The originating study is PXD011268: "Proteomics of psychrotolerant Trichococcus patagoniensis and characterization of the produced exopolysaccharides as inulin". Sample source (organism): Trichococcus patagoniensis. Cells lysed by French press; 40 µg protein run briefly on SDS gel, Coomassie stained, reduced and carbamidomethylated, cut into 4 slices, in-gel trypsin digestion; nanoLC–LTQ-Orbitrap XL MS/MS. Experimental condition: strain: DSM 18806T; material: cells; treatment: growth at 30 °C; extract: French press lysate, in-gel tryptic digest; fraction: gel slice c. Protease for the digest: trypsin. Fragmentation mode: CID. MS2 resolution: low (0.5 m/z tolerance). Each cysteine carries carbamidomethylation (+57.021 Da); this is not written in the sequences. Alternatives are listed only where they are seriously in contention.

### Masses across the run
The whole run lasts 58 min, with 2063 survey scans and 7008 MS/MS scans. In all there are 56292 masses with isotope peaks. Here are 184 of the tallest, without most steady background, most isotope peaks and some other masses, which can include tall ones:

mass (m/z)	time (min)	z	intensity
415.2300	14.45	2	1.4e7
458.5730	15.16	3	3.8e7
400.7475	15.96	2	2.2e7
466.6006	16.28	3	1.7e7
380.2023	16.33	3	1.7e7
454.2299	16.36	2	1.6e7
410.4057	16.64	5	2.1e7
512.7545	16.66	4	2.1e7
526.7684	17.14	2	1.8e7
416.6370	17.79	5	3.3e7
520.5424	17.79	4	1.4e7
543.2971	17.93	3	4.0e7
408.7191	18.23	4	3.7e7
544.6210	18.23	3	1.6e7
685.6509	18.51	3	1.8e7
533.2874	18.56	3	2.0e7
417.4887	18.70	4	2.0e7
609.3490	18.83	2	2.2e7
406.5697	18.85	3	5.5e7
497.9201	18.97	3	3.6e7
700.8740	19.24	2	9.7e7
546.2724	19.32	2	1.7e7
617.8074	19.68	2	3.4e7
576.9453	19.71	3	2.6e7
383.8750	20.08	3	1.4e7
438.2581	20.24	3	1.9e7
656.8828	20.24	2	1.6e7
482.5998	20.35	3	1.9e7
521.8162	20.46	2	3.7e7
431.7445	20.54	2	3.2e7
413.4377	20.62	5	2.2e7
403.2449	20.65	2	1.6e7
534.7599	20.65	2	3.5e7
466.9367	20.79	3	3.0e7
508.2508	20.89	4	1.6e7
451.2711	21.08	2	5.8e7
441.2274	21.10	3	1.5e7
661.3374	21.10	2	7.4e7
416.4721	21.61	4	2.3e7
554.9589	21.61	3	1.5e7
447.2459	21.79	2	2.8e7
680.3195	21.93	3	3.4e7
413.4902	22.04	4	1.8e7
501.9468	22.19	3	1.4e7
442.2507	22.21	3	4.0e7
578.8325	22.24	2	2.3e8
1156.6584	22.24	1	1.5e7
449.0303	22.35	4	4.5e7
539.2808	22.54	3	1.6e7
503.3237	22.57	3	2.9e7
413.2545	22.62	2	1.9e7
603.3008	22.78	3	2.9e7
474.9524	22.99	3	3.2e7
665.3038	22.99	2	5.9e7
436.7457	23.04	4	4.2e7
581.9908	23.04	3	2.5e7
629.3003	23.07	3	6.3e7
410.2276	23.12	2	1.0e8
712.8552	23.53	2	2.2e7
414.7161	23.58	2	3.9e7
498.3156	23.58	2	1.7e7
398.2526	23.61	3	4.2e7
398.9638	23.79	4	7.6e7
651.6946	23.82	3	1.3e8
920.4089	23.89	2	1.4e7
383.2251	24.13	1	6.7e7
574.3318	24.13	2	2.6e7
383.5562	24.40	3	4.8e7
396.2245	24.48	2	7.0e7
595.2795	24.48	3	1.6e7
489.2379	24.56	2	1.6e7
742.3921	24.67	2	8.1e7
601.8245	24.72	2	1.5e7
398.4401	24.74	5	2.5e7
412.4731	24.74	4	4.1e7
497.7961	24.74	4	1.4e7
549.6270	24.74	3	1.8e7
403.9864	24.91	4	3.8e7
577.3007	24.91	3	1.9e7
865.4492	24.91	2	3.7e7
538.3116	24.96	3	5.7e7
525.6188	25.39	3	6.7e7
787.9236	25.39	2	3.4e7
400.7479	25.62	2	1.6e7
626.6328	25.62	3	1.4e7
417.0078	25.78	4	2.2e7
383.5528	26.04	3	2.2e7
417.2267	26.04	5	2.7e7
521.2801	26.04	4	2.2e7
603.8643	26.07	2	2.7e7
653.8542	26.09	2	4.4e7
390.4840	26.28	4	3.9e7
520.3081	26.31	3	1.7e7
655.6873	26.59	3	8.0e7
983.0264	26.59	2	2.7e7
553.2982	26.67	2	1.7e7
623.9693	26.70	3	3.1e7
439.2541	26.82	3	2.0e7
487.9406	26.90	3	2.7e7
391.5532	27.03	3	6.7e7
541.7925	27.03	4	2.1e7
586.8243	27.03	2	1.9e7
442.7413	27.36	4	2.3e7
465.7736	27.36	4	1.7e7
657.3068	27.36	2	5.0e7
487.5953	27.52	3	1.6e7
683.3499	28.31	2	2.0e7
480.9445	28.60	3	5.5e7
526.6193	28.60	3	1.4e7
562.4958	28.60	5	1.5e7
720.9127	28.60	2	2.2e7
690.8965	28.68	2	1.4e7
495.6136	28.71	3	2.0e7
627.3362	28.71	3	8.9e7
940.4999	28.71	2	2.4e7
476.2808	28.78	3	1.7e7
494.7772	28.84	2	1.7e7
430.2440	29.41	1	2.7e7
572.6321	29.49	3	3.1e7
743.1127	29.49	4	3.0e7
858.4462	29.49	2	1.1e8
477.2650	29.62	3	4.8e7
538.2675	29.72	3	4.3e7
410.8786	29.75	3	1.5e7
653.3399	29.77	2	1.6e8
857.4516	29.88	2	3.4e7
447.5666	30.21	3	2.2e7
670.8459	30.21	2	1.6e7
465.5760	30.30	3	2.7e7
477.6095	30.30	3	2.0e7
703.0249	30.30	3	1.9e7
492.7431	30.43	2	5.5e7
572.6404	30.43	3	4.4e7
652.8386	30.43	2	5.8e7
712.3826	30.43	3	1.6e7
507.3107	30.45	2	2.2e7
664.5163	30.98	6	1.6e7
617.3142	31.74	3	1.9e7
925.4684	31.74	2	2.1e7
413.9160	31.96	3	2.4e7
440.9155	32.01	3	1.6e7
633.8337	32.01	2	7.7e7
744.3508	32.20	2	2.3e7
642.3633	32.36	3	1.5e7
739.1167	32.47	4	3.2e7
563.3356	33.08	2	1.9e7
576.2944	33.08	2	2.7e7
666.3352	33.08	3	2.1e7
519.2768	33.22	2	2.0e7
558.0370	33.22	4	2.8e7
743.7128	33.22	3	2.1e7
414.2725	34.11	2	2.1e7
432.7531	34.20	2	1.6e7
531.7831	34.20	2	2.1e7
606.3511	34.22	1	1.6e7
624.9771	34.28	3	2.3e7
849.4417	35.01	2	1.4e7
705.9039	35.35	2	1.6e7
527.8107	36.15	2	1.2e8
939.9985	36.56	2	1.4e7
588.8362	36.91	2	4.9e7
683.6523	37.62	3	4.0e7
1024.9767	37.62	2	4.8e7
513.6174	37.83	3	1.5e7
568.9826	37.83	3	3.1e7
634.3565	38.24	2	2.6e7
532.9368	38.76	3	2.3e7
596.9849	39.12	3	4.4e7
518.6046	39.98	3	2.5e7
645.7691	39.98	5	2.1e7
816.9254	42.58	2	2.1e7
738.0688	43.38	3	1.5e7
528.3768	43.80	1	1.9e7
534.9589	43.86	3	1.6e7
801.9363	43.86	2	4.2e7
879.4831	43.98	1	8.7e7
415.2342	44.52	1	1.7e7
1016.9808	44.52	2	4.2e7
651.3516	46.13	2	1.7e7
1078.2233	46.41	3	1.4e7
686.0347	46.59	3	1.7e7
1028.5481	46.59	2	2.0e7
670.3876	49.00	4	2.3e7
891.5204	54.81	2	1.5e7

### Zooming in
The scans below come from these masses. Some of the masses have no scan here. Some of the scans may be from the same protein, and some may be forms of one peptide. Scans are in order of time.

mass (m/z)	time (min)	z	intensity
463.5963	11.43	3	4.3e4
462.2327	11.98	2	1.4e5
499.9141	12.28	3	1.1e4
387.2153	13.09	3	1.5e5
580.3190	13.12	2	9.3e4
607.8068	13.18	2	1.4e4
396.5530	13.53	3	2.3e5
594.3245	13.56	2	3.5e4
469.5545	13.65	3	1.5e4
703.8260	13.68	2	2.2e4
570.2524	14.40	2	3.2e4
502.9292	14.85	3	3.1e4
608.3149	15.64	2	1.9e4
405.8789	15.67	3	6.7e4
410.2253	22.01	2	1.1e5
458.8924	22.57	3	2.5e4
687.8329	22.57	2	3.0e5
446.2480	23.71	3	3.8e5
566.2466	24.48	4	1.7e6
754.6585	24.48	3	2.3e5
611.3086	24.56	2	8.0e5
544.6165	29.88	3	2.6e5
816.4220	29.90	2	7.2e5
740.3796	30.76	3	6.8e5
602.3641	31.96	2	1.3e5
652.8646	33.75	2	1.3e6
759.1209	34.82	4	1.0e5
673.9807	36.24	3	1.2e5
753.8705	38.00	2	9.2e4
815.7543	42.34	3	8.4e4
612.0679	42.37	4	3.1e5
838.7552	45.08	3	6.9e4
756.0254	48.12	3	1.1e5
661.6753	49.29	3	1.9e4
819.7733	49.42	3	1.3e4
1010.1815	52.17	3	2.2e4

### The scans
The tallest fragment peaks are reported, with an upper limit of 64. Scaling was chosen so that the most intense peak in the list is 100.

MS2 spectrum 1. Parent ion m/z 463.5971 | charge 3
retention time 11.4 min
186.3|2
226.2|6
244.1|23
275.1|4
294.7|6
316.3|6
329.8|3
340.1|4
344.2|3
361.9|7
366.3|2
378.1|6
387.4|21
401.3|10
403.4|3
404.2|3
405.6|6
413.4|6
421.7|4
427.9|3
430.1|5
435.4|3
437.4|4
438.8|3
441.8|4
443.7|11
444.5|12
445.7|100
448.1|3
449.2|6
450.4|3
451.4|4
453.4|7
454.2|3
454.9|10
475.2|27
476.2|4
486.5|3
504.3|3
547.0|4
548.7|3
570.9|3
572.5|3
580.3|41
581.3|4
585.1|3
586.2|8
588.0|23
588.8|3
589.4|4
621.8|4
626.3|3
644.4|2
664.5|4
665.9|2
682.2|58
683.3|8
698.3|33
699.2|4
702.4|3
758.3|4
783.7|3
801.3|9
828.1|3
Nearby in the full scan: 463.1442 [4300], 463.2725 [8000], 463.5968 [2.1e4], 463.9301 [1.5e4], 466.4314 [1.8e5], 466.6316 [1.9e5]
Labelled peaks: 275.1 [y3] | 475.2 [y5] | 588.0 [y6] | 580.3 [y12^2] | 387.4 [y12^3] | 702.4 [b7] | 801.3 [b8] | 401.3 [b8^2] | 586.2 [b12^2] | 476.2 [y5+i]
Best hit: TKSKADAVIAEGAK [firm]

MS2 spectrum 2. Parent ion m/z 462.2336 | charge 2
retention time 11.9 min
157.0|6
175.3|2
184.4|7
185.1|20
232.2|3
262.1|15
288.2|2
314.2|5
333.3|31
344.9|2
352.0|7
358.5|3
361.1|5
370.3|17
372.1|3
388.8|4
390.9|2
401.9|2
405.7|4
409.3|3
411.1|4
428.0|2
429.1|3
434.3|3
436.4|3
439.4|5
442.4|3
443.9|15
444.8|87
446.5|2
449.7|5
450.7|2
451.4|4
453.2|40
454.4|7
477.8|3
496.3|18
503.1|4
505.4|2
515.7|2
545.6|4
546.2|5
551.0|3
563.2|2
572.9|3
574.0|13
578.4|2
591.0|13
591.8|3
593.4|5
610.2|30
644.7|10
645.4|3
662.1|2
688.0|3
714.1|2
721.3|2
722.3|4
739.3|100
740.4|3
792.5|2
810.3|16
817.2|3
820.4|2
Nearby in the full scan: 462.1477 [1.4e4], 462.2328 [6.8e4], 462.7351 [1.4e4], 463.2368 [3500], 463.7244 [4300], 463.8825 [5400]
Labelled peaks: 262.1 [y2] | 333.3 [y3] | 496.3 [y4] | 610.2 [y5] | 739.3 [y6] | 370.3 [y6^2] | 810.3 [y7] | 185.1 [b2] | 314.2 [b3] | 722.3 [y6-NH3] | 411.1 [b4-NH3] | 453.2 [precursor-H2O^2] | 740.4 [y6+i]
Best hit: LAENYASR [firm]

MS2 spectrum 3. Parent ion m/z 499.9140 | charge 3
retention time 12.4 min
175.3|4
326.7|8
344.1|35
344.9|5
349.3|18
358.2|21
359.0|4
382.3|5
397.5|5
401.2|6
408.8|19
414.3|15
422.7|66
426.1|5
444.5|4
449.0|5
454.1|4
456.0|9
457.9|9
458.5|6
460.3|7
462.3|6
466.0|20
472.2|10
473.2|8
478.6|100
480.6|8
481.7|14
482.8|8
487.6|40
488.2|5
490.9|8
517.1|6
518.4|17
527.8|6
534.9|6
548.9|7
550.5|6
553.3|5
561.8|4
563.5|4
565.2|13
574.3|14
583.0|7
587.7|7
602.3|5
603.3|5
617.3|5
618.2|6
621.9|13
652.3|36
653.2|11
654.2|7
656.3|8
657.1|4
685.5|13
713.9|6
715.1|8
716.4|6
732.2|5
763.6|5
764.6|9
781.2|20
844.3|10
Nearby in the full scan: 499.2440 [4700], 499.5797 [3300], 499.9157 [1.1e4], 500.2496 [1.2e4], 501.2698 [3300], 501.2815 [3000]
Labelled peaks: 565.2 [y5] | 652.3 [y6] | 326.7 [y6^2] | 781.2 [y7] | 656.3 [y11^2] | 488.2 [b4] | 602.3 [b5] | 358.2 [b6^2] | 844.3 [b7] | 422.7 [b7^2] | 466.0 [b8^2] | 349.3 [b6-H2O^2 or y3] | 574.3 [b10^2 or a5] | 653.2 [y6+i]
Best hit: ALRM(+15.99)NLESSESSR selected as M+2 [firm]

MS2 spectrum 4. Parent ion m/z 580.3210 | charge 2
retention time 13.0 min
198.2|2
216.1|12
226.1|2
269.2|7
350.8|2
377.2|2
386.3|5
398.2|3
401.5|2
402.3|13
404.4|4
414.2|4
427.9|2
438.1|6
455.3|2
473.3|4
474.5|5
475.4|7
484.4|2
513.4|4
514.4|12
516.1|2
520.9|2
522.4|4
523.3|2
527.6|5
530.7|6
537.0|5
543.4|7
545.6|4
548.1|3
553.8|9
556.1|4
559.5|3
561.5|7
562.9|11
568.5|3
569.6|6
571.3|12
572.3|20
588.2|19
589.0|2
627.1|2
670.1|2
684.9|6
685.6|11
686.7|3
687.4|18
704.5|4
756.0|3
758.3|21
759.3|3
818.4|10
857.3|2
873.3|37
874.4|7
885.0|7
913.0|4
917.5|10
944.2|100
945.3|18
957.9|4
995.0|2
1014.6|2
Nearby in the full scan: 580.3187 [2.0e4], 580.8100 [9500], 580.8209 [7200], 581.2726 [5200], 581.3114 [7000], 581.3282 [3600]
Compared with scan 1, this peptide measures about 229.14 Da lighter. The peaks in common include that scan's y5 and y6. Moved by the same mass: that scan's b7 to 473.3 (b5 here), b8 to 572.3 (b6 here).
Labelled peaks: 404.4 [y4] | 475.4 [y5] | 588.2 [y6] | 687.4 [y7] | 758.3 [y8] | 873.3 [y9] | 944.2 [y10] | 216.1 [b2] | 402.3 [b4] | 473.3 [b5] | 572.3 [b6] | 198.2 [b2-H2O] | 269.2 [b3-H2O] | 455.3 [b5-H2O] | 759.3 [y8+i] | 874.4 [y9+i] | 945.3 [y10+i]
Best hit: SKADAVIAEGAK [firm]

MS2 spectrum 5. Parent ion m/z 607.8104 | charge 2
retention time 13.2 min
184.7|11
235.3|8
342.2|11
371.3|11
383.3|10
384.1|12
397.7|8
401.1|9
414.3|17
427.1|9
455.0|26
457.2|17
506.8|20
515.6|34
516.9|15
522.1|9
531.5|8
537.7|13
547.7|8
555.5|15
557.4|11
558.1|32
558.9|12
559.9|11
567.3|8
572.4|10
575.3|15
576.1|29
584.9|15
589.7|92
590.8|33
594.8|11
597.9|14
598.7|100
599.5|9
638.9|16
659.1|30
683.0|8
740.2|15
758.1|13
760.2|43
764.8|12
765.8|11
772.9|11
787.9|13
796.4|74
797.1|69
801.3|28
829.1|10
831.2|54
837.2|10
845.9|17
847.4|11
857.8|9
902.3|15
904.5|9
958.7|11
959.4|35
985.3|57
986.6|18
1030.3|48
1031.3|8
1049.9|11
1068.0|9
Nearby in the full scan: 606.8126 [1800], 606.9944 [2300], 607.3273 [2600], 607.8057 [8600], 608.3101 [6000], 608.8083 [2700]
Labelled peaks: 457.2 [y3] | 558.1 [y4] | 659.1 [y5] | 760.2 [y6] | 831.2 [y7] | 902.3 [y8] | 959.4 [y9] | 1030.3 [y10] | 515.6 [y10^2] | 384.1 [b5] | 455.0 [b6] | 758.1 [b9] | 740.2 [b9-H2O] | 598.7 [precursor-H2O^2] | 558.9 [y4+i] | 1031.3 [y10+i]
Best hit: IAAGAATTTYM(+15.99)K [firm]

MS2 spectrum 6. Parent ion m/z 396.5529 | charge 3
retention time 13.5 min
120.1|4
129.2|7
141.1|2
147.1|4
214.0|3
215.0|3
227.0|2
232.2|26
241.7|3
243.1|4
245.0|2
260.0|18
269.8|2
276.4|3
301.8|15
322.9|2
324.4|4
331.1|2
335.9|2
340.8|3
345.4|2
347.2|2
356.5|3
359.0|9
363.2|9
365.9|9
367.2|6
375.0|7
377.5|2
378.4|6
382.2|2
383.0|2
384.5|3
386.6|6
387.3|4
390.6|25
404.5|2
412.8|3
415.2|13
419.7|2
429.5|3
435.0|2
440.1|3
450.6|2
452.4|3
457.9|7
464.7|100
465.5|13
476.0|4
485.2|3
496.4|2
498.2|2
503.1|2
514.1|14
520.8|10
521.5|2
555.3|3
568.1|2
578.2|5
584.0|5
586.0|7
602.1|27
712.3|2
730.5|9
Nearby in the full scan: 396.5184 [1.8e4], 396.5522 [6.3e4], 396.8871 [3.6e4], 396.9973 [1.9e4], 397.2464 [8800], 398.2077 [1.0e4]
Labelled peaks: 602.1 [y6] | 301.8 [y6^2] | 730.5 [y7] | 365.9 [y7^2] | 415.2 [y8^2] | 464.7 [y9^2] | 514.1 [y10^2] | 260.0 [b2] | 359.0 [b3] | 331.1 [a3] | 390.6 [precursor-H2O^3]
Best hit: CVVVKPGDSVK [firm]

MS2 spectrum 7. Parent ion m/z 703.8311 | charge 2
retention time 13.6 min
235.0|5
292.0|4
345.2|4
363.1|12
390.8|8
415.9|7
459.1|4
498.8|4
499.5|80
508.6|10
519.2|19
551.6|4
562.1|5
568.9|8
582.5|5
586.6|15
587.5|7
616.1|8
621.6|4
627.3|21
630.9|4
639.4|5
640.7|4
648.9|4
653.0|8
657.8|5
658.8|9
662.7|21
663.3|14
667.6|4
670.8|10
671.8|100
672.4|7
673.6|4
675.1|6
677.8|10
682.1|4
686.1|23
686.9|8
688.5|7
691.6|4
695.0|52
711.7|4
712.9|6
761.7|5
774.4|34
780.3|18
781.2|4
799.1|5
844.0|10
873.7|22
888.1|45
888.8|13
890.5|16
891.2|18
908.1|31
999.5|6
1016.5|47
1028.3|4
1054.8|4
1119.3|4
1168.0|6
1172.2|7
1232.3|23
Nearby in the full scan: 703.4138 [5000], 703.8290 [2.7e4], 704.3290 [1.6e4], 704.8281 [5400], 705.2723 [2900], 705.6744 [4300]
Labelled peaks: 499.5 [y4] | 627.3 [y5] | 774.4 [y6] | 888.1 [y7] | 1016.5 [y8] | 508.6 [y8^2] | 235.0 [b2] | 292.0 [b3] | 519.2 [b5] | 780.3 [b7] | 908.1 [b8] | 1119.3 [b10] | 1232.3 [b11] | 999.5 [y8-NH3] | 616.1 [b6-NH3] | 890.5 [b8-H2O] | 891.2 [b8-NH3] | 363.1 [a4] | 695.0 [precursor-H2O^2] | 781.2 [b7+i]
Best hit: M(+15.99)SGVQNM(+15.99)QPNLR [firm]

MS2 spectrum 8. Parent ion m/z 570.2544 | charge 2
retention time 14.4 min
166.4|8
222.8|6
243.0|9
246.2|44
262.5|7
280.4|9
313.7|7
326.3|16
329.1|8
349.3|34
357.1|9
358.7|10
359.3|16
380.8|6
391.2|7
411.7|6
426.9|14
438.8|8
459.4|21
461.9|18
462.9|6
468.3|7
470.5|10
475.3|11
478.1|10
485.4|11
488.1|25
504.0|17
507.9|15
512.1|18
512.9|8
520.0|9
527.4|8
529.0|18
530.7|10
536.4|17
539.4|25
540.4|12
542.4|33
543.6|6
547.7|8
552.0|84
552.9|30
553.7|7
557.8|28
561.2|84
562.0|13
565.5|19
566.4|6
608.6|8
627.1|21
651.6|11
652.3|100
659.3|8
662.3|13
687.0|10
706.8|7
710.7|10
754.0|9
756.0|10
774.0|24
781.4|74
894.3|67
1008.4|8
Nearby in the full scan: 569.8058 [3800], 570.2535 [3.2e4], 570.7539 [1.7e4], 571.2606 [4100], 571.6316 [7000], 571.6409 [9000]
Labelled peaks: 349.3 [y3] | 478.1 [y4] | 565.5 [y5] | 652.3 [y6] | 781.4 [y7] | 391.2 [y7^2] | 894.3 [y8] | 1008.4 [y9] | 246.2 [b2] | 359.3 [b3] | 488.1 [b4] | 662.3 [b6] | 561.2 [precursor-H2O^2] | 566.4 [y5+i]
Best hit: MNLESSESSR [firm]

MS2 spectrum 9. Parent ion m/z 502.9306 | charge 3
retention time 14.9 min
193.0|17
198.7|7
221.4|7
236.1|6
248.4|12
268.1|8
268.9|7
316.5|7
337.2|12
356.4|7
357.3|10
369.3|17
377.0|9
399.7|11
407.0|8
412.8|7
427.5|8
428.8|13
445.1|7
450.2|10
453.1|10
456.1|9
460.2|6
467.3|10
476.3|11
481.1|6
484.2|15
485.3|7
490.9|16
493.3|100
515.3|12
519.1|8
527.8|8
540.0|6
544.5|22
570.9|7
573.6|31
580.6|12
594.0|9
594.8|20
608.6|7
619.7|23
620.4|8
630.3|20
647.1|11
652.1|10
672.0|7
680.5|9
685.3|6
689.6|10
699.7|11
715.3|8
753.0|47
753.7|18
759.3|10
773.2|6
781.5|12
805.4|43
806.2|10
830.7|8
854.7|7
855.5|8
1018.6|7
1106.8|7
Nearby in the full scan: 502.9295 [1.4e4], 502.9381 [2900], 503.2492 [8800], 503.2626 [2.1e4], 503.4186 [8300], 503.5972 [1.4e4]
Labelled peaks: 248.4 [y2] | 515.3 [y5] | 781.5 [y7] | 484.2 [y9^2] | 527.8 [y10^2] | 855.5 [b8] | 630.3 [b12^2] | 672.0 [b13-H2O^2]
Best hit: HMIASSVEHPAVTK [firm]

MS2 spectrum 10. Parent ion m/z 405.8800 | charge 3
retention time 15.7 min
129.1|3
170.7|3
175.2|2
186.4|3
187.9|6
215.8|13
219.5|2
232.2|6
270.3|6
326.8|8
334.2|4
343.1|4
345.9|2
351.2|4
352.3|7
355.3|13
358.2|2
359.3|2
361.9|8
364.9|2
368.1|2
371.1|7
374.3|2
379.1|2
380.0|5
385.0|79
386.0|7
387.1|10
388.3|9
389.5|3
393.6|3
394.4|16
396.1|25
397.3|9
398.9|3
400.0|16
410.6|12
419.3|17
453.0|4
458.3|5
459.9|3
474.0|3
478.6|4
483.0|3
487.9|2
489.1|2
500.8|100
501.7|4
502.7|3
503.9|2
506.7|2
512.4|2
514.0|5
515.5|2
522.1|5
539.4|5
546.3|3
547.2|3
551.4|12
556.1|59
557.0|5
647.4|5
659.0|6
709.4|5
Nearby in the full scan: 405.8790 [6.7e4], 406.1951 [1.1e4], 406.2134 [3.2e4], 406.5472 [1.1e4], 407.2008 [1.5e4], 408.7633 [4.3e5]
Labelled peaks: 175.2 [y1] | 539.4 [y4] | 326.8 [y5^2] | 709.4 [y6] | 355.3 [y6^2] | 419.3 [y7^2] | 500.8 [y8^2] | 551.4 [y9^2] | 379.1 [b3] | 351.2 [a3] | 400.0 [precursor-H2O^3]
Best hit: NTYQGIHNIR [firm]

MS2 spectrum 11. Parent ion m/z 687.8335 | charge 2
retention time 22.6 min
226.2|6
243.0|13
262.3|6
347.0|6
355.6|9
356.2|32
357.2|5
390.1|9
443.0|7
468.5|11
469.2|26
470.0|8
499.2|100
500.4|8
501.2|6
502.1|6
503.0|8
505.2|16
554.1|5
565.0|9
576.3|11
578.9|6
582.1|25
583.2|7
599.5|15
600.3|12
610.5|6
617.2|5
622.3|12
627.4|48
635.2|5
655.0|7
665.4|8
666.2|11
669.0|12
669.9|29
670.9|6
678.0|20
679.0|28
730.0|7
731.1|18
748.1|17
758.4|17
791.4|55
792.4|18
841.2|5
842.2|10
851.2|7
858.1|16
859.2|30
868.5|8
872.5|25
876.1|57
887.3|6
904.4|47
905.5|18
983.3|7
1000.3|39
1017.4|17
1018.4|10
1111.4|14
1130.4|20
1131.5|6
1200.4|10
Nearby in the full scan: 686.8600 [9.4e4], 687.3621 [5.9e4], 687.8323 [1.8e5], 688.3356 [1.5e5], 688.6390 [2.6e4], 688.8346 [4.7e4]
Relative to scan 7, this peptide measures about 32.00 Da lighter. The peaks in common include that scan's y4 and y5. Shifted by that mass: scan 7's b7 to 748.1, b8 to 876.1, b11 to 1200.4.
Labelled peaks: 499.2 [y4] | 627.4 [y5] | 758.4 [y6] | 872.5 [y7] | 1000.3 [y8] | 578.9 [y10^2] | 622.3 [y11^2] | 503.0 [b5] | 617.2 [b6] | 748.1 [b7] | 876.1 [b8] | 1200.4 [b11] | 983.3 [y8-NH3] | 731.1 [b7-NH3] | 859.2 [b8-NH3] | 347.0 [a4] | 679.0 [precursor-H2O^2] | 500.4 [y4+i]
Best hit: MSGVQNMQPNLR [firm]

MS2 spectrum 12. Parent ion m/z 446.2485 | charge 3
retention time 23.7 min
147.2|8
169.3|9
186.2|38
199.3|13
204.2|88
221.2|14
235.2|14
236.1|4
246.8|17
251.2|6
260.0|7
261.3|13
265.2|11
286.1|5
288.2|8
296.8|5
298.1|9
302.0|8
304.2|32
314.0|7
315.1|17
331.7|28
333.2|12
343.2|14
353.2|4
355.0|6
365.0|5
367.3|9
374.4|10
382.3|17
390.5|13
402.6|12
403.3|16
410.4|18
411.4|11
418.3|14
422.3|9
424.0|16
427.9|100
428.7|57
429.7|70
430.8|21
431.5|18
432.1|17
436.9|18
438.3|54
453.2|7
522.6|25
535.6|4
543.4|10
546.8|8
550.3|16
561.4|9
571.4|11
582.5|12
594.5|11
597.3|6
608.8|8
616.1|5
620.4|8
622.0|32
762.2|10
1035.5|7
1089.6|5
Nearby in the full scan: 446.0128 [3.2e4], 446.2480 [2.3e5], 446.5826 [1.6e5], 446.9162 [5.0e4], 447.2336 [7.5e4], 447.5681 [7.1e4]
Labelled peaks: nothing assigned
Best hit: no reliable match

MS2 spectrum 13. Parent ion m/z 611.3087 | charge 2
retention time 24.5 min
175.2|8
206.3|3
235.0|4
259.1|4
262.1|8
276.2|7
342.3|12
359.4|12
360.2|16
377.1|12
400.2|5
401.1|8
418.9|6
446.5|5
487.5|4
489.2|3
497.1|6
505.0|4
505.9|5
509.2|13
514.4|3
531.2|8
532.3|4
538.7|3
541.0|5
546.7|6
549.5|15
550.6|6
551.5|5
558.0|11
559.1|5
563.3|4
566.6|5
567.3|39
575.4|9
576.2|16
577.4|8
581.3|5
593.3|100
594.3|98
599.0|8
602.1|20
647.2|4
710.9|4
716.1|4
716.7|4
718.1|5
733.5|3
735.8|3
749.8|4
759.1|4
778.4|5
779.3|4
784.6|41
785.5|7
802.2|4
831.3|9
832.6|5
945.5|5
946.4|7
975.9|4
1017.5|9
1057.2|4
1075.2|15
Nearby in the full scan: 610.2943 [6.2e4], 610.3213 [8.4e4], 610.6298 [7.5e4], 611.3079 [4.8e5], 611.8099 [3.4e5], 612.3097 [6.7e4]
Labelled peaks: 359.4 [y3] | 558.0 [y5] | 831.3 [y8] | 946.4 [y9] | 1017.5 [y10] | 509.2 [y10^2] | 276.2 [b3] | 563.3 [b6] | 1075.2 [b11] | 602.1 [precursor-H2O^2] | 559.1 [y5+i]
Best hit: GFADDGTQALVK [fair]

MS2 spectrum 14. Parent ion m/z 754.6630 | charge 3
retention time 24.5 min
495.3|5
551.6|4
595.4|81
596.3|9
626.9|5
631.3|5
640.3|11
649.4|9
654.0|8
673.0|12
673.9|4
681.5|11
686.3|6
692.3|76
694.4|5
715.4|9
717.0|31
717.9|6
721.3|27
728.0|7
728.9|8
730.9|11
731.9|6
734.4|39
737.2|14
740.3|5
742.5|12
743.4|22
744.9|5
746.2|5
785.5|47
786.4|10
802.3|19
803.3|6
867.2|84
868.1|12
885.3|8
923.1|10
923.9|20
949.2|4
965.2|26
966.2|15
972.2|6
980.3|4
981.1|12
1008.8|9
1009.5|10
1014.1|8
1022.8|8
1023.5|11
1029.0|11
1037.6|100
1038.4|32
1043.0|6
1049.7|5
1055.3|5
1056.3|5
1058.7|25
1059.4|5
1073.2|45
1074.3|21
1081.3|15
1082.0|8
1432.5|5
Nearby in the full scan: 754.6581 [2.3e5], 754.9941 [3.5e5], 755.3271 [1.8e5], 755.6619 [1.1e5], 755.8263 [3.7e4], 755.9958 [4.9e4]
Labelled peaks: 965.2 [y7] | 551.6 [y8^2] | 595.4 [y9^2] | 681.5 [y11^2] | 1432.5 [y12] | 717.0 [y12^2] | 785.5 [y13^2] | 867.2 [y14^2] | 923.9 [y15^2] | 980.3 [y16^2] | 654.0 [y16^3] | 1008.8 [y17^2] | 673.0 [y17^3] | 1037.6 [y18^2] | 692.3 [y18^3] | 1081.3 [y19^2] | 1073.2 [b11] | 649.4 [b13^2] | 730.9 [b14^2] | 949.2 [b17^2] | 1022.8 [b18^2] | 1058.7 [b19^2] | 1055.3 [b11-H2O] | 1056.3 [b11-NH3] | 640.3 [b13-H2O^2] | 966.2 [y7+i] | 1074.3 [b11+i]
Best hit: TSGGNLYHAGDSHYCNYFAK [firm]

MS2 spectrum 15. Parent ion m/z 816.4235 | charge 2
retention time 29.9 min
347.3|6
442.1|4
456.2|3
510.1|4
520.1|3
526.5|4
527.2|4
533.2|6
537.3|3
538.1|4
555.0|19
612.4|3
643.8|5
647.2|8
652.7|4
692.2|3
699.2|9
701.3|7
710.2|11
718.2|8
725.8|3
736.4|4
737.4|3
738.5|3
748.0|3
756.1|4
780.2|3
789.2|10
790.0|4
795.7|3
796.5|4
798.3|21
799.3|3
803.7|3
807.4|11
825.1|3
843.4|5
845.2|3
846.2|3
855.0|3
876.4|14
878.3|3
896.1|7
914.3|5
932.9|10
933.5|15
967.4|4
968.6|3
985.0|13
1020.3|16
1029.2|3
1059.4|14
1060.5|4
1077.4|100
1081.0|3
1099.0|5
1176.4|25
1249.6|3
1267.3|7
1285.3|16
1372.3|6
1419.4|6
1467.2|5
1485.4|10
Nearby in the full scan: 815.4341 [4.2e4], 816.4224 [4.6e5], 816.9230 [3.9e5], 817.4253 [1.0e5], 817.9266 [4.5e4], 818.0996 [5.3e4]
Labelled peaks: 533.2 [y4] | 647.2 [y5] | 718.2 [y6] | 789.2 [y7] | 876.4 [y8] | 933.5 [y9] | 1020.3 [y10] | 1077.4 [y11] | 1176.4 [y12] | 652.7 [y13^2] | 1419.4 [y14] | 710.2 [y14^2] | 456.2 [b4] | 555.0 [b5] | 699.2 [b7] | 756.1 [b8] | 843.4 [b9] | 914.3 [b10] | 1285.3 [b13] | 1372.3 [b14] | 1485.4 [b15] | 1059.4 [y11-H2O] | 537.3 [b5-H2O] | 538.1 [b5-NH3] | 967.4 [b11-H2O] | 1267.3 [b13-H2O] | 527.2 [a5] | 807.4 [precursor-H2O^2] | 1060.5 [y11-H2O+i]
Best hit: VIDQVGSGSAANWSLK [firm]

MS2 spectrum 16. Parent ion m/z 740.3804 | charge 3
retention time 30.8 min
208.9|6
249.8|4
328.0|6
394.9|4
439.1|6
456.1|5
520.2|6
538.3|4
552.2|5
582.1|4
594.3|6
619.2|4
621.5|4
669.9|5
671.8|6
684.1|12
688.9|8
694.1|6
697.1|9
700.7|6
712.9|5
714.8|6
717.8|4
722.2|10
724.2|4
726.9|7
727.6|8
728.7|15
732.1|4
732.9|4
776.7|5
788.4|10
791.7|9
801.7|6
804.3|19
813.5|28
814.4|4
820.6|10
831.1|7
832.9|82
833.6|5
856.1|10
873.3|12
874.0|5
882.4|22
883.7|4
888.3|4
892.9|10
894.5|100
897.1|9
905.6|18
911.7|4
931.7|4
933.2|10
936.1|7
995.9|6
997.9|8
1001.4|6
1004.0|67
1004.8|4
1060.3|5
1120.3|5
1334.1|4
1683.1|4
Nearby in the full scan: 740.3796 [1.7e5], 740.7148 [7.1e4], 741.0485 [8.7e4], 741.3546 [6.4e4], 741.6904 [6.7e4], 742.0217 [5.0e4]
Labelled peaks: 688.9 [y12^2] | 804.3 [y15^2] | 832.9 [y16^2] | 882.4 [y17^2] | 1004.0 [y19^2] | 669.9 [y19^3] | 456.1 [b4] | 873.3 [y17-H2O^2] | 439.1 [b4-NH3] | 538.3 [b5-NH3] | 594.3 [b6-H2O]
Best hit: VIDQVGSGSAANWSLKNYGPR [good]

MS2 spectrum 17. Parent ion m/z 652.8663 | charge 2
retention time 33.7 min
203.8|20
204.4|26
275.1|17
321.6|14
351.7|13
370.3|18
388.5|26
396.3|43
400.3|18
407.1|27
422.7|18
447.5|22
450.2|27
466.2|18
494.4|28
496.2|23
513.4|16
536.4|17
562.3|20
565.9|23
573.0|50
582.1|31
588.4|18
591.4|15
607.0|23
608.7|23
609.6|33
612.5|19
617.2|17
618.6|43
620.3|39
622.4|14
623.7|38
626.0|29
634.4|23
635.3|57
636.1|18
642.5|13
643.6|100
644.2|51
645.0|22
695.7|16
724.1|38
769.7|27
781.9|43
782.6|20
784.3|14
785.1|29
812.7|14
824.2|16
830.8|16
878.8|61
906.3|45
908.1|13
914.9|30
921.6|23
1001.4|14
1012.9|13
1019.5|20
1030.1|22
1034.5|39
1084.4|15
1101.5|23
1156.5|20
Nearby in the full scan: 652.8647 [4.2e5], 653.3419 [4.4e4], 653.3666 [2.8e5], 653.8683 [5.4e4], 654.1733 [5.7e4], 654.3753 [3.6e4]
Labelled peaks: 204.4 [y2] | 275.1 [y3] | 388.5 [y4] | 921.6 [y8] | 1034.5 [y9] | 1101.5 [b10] | 370.3 [y4-H2O] | 642.5 [b6-H2O] | 644.2 [precursor-H2O^2]
Best hit: QAALLYEQLAGK [good]

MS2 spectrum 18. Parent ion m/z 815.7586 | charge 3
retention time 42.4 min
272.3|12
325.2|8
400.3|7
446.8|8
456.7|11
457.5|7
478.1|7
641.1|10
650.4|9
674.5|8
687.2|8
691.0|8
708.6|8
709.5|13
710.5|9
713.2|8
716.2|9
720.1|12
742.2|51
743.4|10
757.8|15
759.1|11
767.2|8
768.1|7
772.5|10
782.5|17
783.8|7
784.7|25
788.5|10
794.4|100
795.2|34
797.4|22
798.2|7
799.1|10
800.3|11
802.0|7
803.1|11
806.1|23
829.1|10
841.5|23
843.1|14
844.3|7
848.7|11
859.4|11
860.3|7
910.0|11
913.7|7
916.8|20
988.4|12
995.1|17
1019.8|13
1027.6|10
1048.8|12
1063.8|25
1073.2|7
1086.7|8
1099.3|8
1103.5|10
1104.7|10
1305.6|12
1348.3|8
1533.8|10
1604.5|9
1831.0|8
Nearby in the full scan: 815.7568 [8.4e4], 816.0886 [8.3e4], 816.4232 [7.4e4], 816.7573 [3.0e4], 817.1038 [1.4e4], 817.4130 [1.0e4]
Labelled peaks: 272.3 [y2] | 400.3 [y3] | 641.1 [y6] | 742.2 [y7] | 456.7 [y9^2] | 1027.6 [y10] | 859.4 [y16^2] | 1831.0 [y17] | 995.1 [y19^2] | 1063.8 [y20^2] | 1099.3 [y21^2] | 988.4 [b9] | 1103.5 [b10] | 1305.6 [b12] | 1533.8 [b14] | 767.2 [b14^2] | 757.8 [b22^3] | 709.5 [y20^3 or b13^2] | 803.1 [y15^2 or b15^2] | 841.5 [y8 or b8] | 1604.5 [b15 or y15] | 743.4 [y7+i]
Best hit: M(+15.99)TAHGTILFDSDLDAVTGALKPR [firm]

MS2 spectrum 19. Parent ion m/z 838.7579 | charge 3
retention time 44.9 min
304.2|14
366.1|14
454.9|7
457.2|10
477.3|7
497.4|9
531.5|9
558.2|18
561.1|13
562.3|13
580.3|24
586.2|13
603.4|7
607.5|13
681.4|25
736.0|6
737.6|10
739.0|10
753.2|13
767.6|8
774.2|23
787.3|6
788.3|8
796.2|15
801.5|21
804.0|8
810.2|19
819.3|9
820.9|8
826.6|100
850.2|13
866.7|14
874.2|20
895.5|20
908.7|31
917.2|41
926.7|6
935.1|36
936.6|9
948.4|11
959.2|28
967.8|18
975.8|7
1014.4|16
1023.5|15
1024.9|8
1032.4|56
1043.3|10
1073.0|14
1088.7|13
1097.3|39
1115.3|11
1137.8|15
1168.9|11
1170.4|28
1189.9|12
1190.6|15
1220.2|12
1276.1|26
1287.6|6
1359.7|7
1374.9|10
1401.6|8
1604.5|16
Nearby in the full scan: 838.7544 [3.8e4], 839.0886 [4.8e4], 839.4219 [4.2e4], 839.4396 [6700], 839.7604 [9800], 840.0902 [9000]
Labelled peaks: 580.3 [y4] | 681.4 [y5] | 895.5 [y7] | 1137.8 [y9] | 917.2 [b16^2] | 1032.4 [b18^2] | 1097.3 [b19^2] | 304.2 [y2-H2O] | 562.3 [y4-H2O] | 1359.7 [b12-H2O] | 801.5 [b14-H2O^2] | 908.7 [b16-H2O^2] | 959.2 [b17-H2O^2]
Best hit: VTNIKPFVDEAYQNLTTEEFR [firm]

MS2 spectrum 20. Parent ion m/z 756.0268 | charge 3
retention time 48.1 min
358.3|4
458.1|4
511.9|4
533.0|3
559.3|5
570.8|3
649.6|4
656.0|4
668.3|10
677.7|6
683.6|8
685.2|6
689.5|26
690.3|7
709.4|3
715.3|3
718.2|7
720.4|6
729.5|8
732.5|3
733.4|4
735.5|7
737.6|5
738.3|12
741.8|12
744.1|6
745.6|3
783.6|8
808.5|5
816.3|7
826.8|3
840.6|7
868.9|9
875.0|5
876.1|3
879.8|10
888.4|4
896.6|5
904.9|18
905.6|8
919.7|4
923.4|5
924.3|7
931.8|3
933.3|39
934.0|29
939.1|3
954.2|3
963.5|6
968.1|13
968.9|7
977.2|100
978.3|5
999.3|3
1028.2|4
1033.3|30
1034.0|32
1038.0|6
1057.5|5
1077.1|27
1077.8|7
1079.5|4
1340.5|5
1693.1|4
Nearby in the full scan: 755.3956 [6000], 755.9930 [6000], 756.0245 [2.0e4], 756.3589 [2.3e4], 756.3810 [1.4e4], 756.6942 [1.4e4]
Labelled peaks: 919.7 [y7] | 668.3 [y11^2] | 933.3 [y16^2] | 977.2 [y17^2] | 1033.3 [y18^2] | 689.5 [y18^3] | 1077.1 [y19^2] | 458.1 [b5] | 968.1 [y17-H2O^2] | 904.9 [y15^2 or b17^2]
Best hit: ISLSGENTESEAEAFIEHFR [firm]

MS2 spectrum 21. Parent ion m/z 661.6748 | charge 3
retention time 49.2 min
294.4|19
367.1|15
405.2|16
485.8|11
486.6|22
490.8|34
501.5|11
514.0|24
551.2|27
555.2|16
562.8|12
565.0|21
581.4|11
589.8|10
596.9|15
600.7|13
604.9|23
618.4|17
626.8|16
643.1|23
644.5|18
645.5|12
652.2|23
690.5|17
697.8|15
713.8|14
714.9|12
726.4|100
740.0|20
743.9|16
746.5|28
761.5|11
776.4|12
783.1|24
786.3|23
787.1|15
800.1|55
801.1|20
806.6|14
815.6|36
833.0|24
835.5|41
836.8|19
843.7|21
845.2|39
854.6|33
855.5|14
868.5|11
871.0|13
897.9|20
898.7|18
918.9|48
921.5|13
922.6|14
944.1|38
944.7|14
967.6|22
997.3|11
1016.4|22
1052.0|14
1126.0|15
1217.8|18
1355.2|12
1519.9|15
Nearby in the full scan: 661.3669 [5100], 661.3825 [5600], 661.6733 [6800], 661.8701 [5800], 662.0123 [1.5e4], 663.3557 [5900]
Labelled peaks: 294.4 [y2] | 854.6 [y7] | 967.6 [y8] | 1016.4 [b9] | 600.7 [b11^2] | 845.2 [b15^2] | 918.9 [b16^2] | 855.5 [y7+i]
Best hit: GKMPQDMDLIAVNYLFK [good]

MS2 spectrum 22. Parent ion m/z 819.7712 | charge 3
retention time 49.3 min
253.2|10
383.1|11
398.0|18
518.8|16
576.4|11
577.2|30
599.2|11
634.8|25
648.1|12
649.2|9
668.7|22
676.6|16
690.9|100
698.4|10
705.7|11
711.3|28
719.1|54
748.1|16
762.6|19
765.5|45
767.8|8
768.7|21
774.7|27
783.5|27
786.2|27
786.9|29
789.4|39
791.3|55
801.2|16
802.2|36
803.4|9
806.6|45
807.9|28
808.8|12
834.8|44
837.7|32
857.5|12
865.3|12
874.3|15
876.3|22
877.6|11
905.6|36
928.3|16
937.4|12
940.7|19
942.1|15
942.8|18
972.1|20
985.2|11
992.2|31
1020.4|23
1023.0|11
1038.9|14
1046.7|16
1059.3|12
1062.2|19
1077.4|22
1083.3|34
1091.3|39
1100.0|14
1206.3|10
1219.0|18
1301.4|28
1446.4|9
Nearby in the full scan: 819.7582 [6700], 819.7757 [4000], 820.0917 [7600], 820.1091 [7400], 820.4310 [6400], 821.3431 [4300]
Compared with scan 15, the neutral mass is about 825.46 Da heavier. Shared peaks include scan 15's y7, y8, y10 and y11.
Labelled peaks: 789.4 [y7] | 876.3 [y8] | 1020.4 [y10] | 1077.4 [y11] | 577.2 [b11^2] | 690.9 [b13^2] | 719.1 [b14^2] | 791.3 [b16^2] | 834.8 [b17^2] | 905.6 [b19^2] | 1100.0 [b22^2]
Best hit: AAGLDLERVIDQVGSGSAANWSLK [fair]

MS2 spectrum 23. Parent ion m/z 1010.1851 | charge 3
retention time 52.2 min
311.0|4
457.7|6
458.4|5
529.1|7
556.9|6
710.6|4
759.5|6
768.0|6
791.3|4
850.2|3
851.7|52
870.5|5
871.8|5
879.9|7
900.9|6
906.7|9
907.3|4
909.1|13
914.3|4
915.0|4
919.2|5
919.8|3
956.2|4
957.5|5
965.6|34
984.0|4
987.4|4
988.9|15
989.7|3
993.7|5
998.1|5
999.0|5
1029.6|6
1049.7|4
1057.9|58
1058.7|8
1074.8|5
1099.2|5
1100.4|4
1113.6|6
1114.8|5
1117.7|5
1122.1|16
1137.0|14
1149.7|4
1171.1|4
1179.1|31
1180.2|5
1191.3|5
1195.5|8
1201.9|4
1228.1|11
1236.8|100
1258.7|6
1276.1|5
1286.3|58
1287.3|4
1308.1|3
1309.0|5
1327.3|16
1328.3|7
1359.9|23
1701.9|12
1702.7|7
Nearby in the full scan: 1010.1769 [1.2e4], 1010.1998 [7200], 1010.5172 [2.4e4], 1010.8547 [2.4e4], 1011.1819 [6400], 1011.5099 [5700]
Labelled peaks: 1701.9 [y15] | 851.7 [y15^2] | 909.1 [y16^2] | 965.6 [y17^2] | 1029.6 [y18^2] | 1057.9 [y19^2] | 1122.1 [y20^2] | 1179.1 [y21^2] | 1236.8 [y22^2] | 1286.3 [y23^2] | 1359.9 [y24^2] | 906.7 [y24^3] | 311.0 [b2] | 556.9 [b4] | 914.3 [b7] | 1099.2 [b9] | 1327.3 [b11] | 919.2 [b16^2] | 768.0 [b6-H2O] | 529.1 [a4] | 1228.1 [y22-NH3^2 or y22-H2O^2] | 1100.4 [b9+i] | 1328.3 [b11+i] | 1702.7 [y15+i]
Best hit: M(+15.99)YFVDNQGQLDPSVNIALETFLLKEK [good]

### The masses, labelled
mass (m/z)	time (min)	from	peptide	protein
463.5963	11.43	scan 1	TKSKADAVIAEGAK	3-hydroxyisobutyrate dehydrogenase (A0A2T5IR08)
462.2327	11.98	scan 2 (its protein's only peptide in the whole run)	LAENYASR	Probable multidrug resistance protein NorM (A0A2T5IJX0) (rests on one peptide)
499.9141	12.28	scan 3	ALRM(+15.99)NLESSESSR selected as M+2	Cysteine desulfurase (A0A2T5IR65)
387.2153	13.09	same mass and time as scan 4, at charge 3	SKADAVIAEGAK	3-hydroxyisobutyrate dehydrogenase (A0A2T5IR08)
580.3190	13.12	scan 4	SKADAVIAEGAK	3-hydroxyisobutyrate dehydrogenase (A0A2T5IR08)
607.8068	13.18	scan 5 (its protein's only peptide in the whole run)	IAAGAATTTYM(+15.99)K	Amino acid ABC transporter substrate-binding protein (PAAT family) (A0A2T5IJX4) (rests on one peptide)
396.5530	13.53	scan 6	CVVVKPGDSVK	L-ascorbate 6-phosphate lactonase (A0A2T5IGN2)
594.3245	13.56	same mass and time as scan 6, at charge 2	CVVVKPGDSVK	L-ascorbate 6-phosphate lactonase (A0A2T5IGN2)
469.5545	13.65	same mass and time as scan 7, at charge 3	M(+15.99)SGVQNM(+15.99)QPNLR	L-ascorbate 6-phosphate lactonase (A0A2T5IGN2)
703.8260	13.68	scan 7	M(+15.99)SGVQNM(+15.99)QPNLR	L-ascorbate 6-phosphate lactonase (A0A2T5IGN2)
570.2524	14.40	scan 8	MNLESSESSR	Cysteine desulfurase (A0A2T5IR65)
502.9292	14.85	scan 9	HMIASSVEHPAVTK	Cysteine desulfurase (A0A2T5IR65)
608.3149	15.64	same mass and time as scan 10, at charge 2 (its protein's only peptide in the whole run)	NTYQGIHNIR	Radical SAM core domain-containing protein (A0A2T5IKN6) (rests on one peptide)
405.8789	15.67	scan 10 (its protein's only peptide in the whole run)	NTYQGIHNIR	Radical SAM core domain-containing protein (A0A2T5IKN6) (rests on one peptide)
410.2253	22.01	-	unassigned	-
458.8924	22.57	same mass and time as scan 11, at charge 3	MSGVQNMQPNLR	L-ascorbate 6-phosphate lactonase (A0A2T5IGN2)
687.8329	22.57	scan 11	MSGVQNMQPNLR	L-ascorbate 6-phosphate lactonase (A0A2T5IGN2)
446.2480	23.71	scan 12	unassigned	-
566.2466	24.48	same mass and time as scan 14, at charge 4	TSGGNLYHAGDSHYCNYFAK	L-ascorbate 6-phosphate lactonase (A0A2T5IGN2)
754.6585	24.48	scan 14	TSGGNLYHAGDSHYCNYFAK	L-ascorbate 6-phosphate lactonase (A0A2T5IGN2)
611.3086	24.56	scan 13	GFADDGTQALVK (uncertain)	3-hydroxyisobutyrate dehydrogenase (A0A2T5IR08), if the peptide is right
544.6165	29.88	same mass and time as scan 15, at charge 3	VIDQVGSGSAANWSLK	3-hydroxyisobutyrate dehydrogenase (A0A2T5IR08)
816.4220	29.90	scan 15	VIDQVGSGSAANWSLK	3-hydroxyisobutyrate dehydrogenase (A0A2T5IR08)
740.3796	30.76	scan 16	VIDQVGSGSAANWSLKNYGPR	3-hydroxyisobutyrate dehydrogenase (A0A2T5IR08)
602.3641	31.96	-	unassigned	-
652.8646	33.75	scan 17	QAALLYEQLAGK	3-hydroxyisobutyrate dehydrogenase (A0A2T5IR08)
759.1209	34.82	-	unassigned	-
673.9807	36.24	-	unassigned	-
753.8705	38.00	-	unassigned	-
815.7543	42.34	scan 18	M(+15.99)TAHGTILFDSDLDAVTGALKPR	lipoate--protein ligase (A0A2T5IQX7)
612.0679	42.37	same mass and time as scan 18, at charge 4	M(+15.99)TAHGTILFDSDLDAVTGALKPR	lipoate--protein ligase (A0A2T5IQX7)
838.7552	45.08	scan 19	VTNIKPFVDEAYQNLTTEEFR	lipoate--protein ligase (A0A2T5IQX7)
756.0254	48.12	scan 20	ISLSGENTESEAEAFIEHFR	Cysteine desulfurase (A0A2T5IR65)
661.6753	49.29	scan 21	GKMPQDMDLIAVNYLFK	L-ascorbate 6-phosphate lactonase (A0A2T5IGN2)
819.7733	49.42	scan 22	AAGLDLERVIDQVGSGSAANWSLK (uncertain)	3-hydroxyisobutyrate dehydrogenase (A0A2T5IR08), if the peptide is right
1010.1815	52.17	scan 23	M(+15.99)YFVDNQGQLDPSVNIALETFLLKEK	lipoate--protein ligase (A0A2T5IQX7)

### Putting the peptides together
- Scans 1, 4, 15, 16 and 17: 5 peptides of 3-hydroxyisobutyrate dehydrogenase (C8U37_10194, A0A2T5IR08). These scans cover residues 33-46, 202-222 and 260-271 of its 288 residues. Scans 13 and 22 may belong here too.
- Scans 3, 8, 9 and 20: 4 peptides of Cysteine desulfurase (C8U37_101144, A0A2T5IR65). These scans cover residues 90-103, 248-260 and 349-368 of its 378 residues.
- Scans 6, 7, 11, 14 and 21: 4 peptides of L-ascorbate 6-phosphate lactonase (C8U37_11529, A0A2T5IGN2). These scans cover residues 85-96, 161-171 and 199-235 of its 354 residues.
- Scans 18, 19 and 23: 3 peptides of lipoate--protein ligase (C8U37_10170, A0A2T5IQX7). These scans cover residues 1-26, 145-167 and 183-203 of its 335 residues.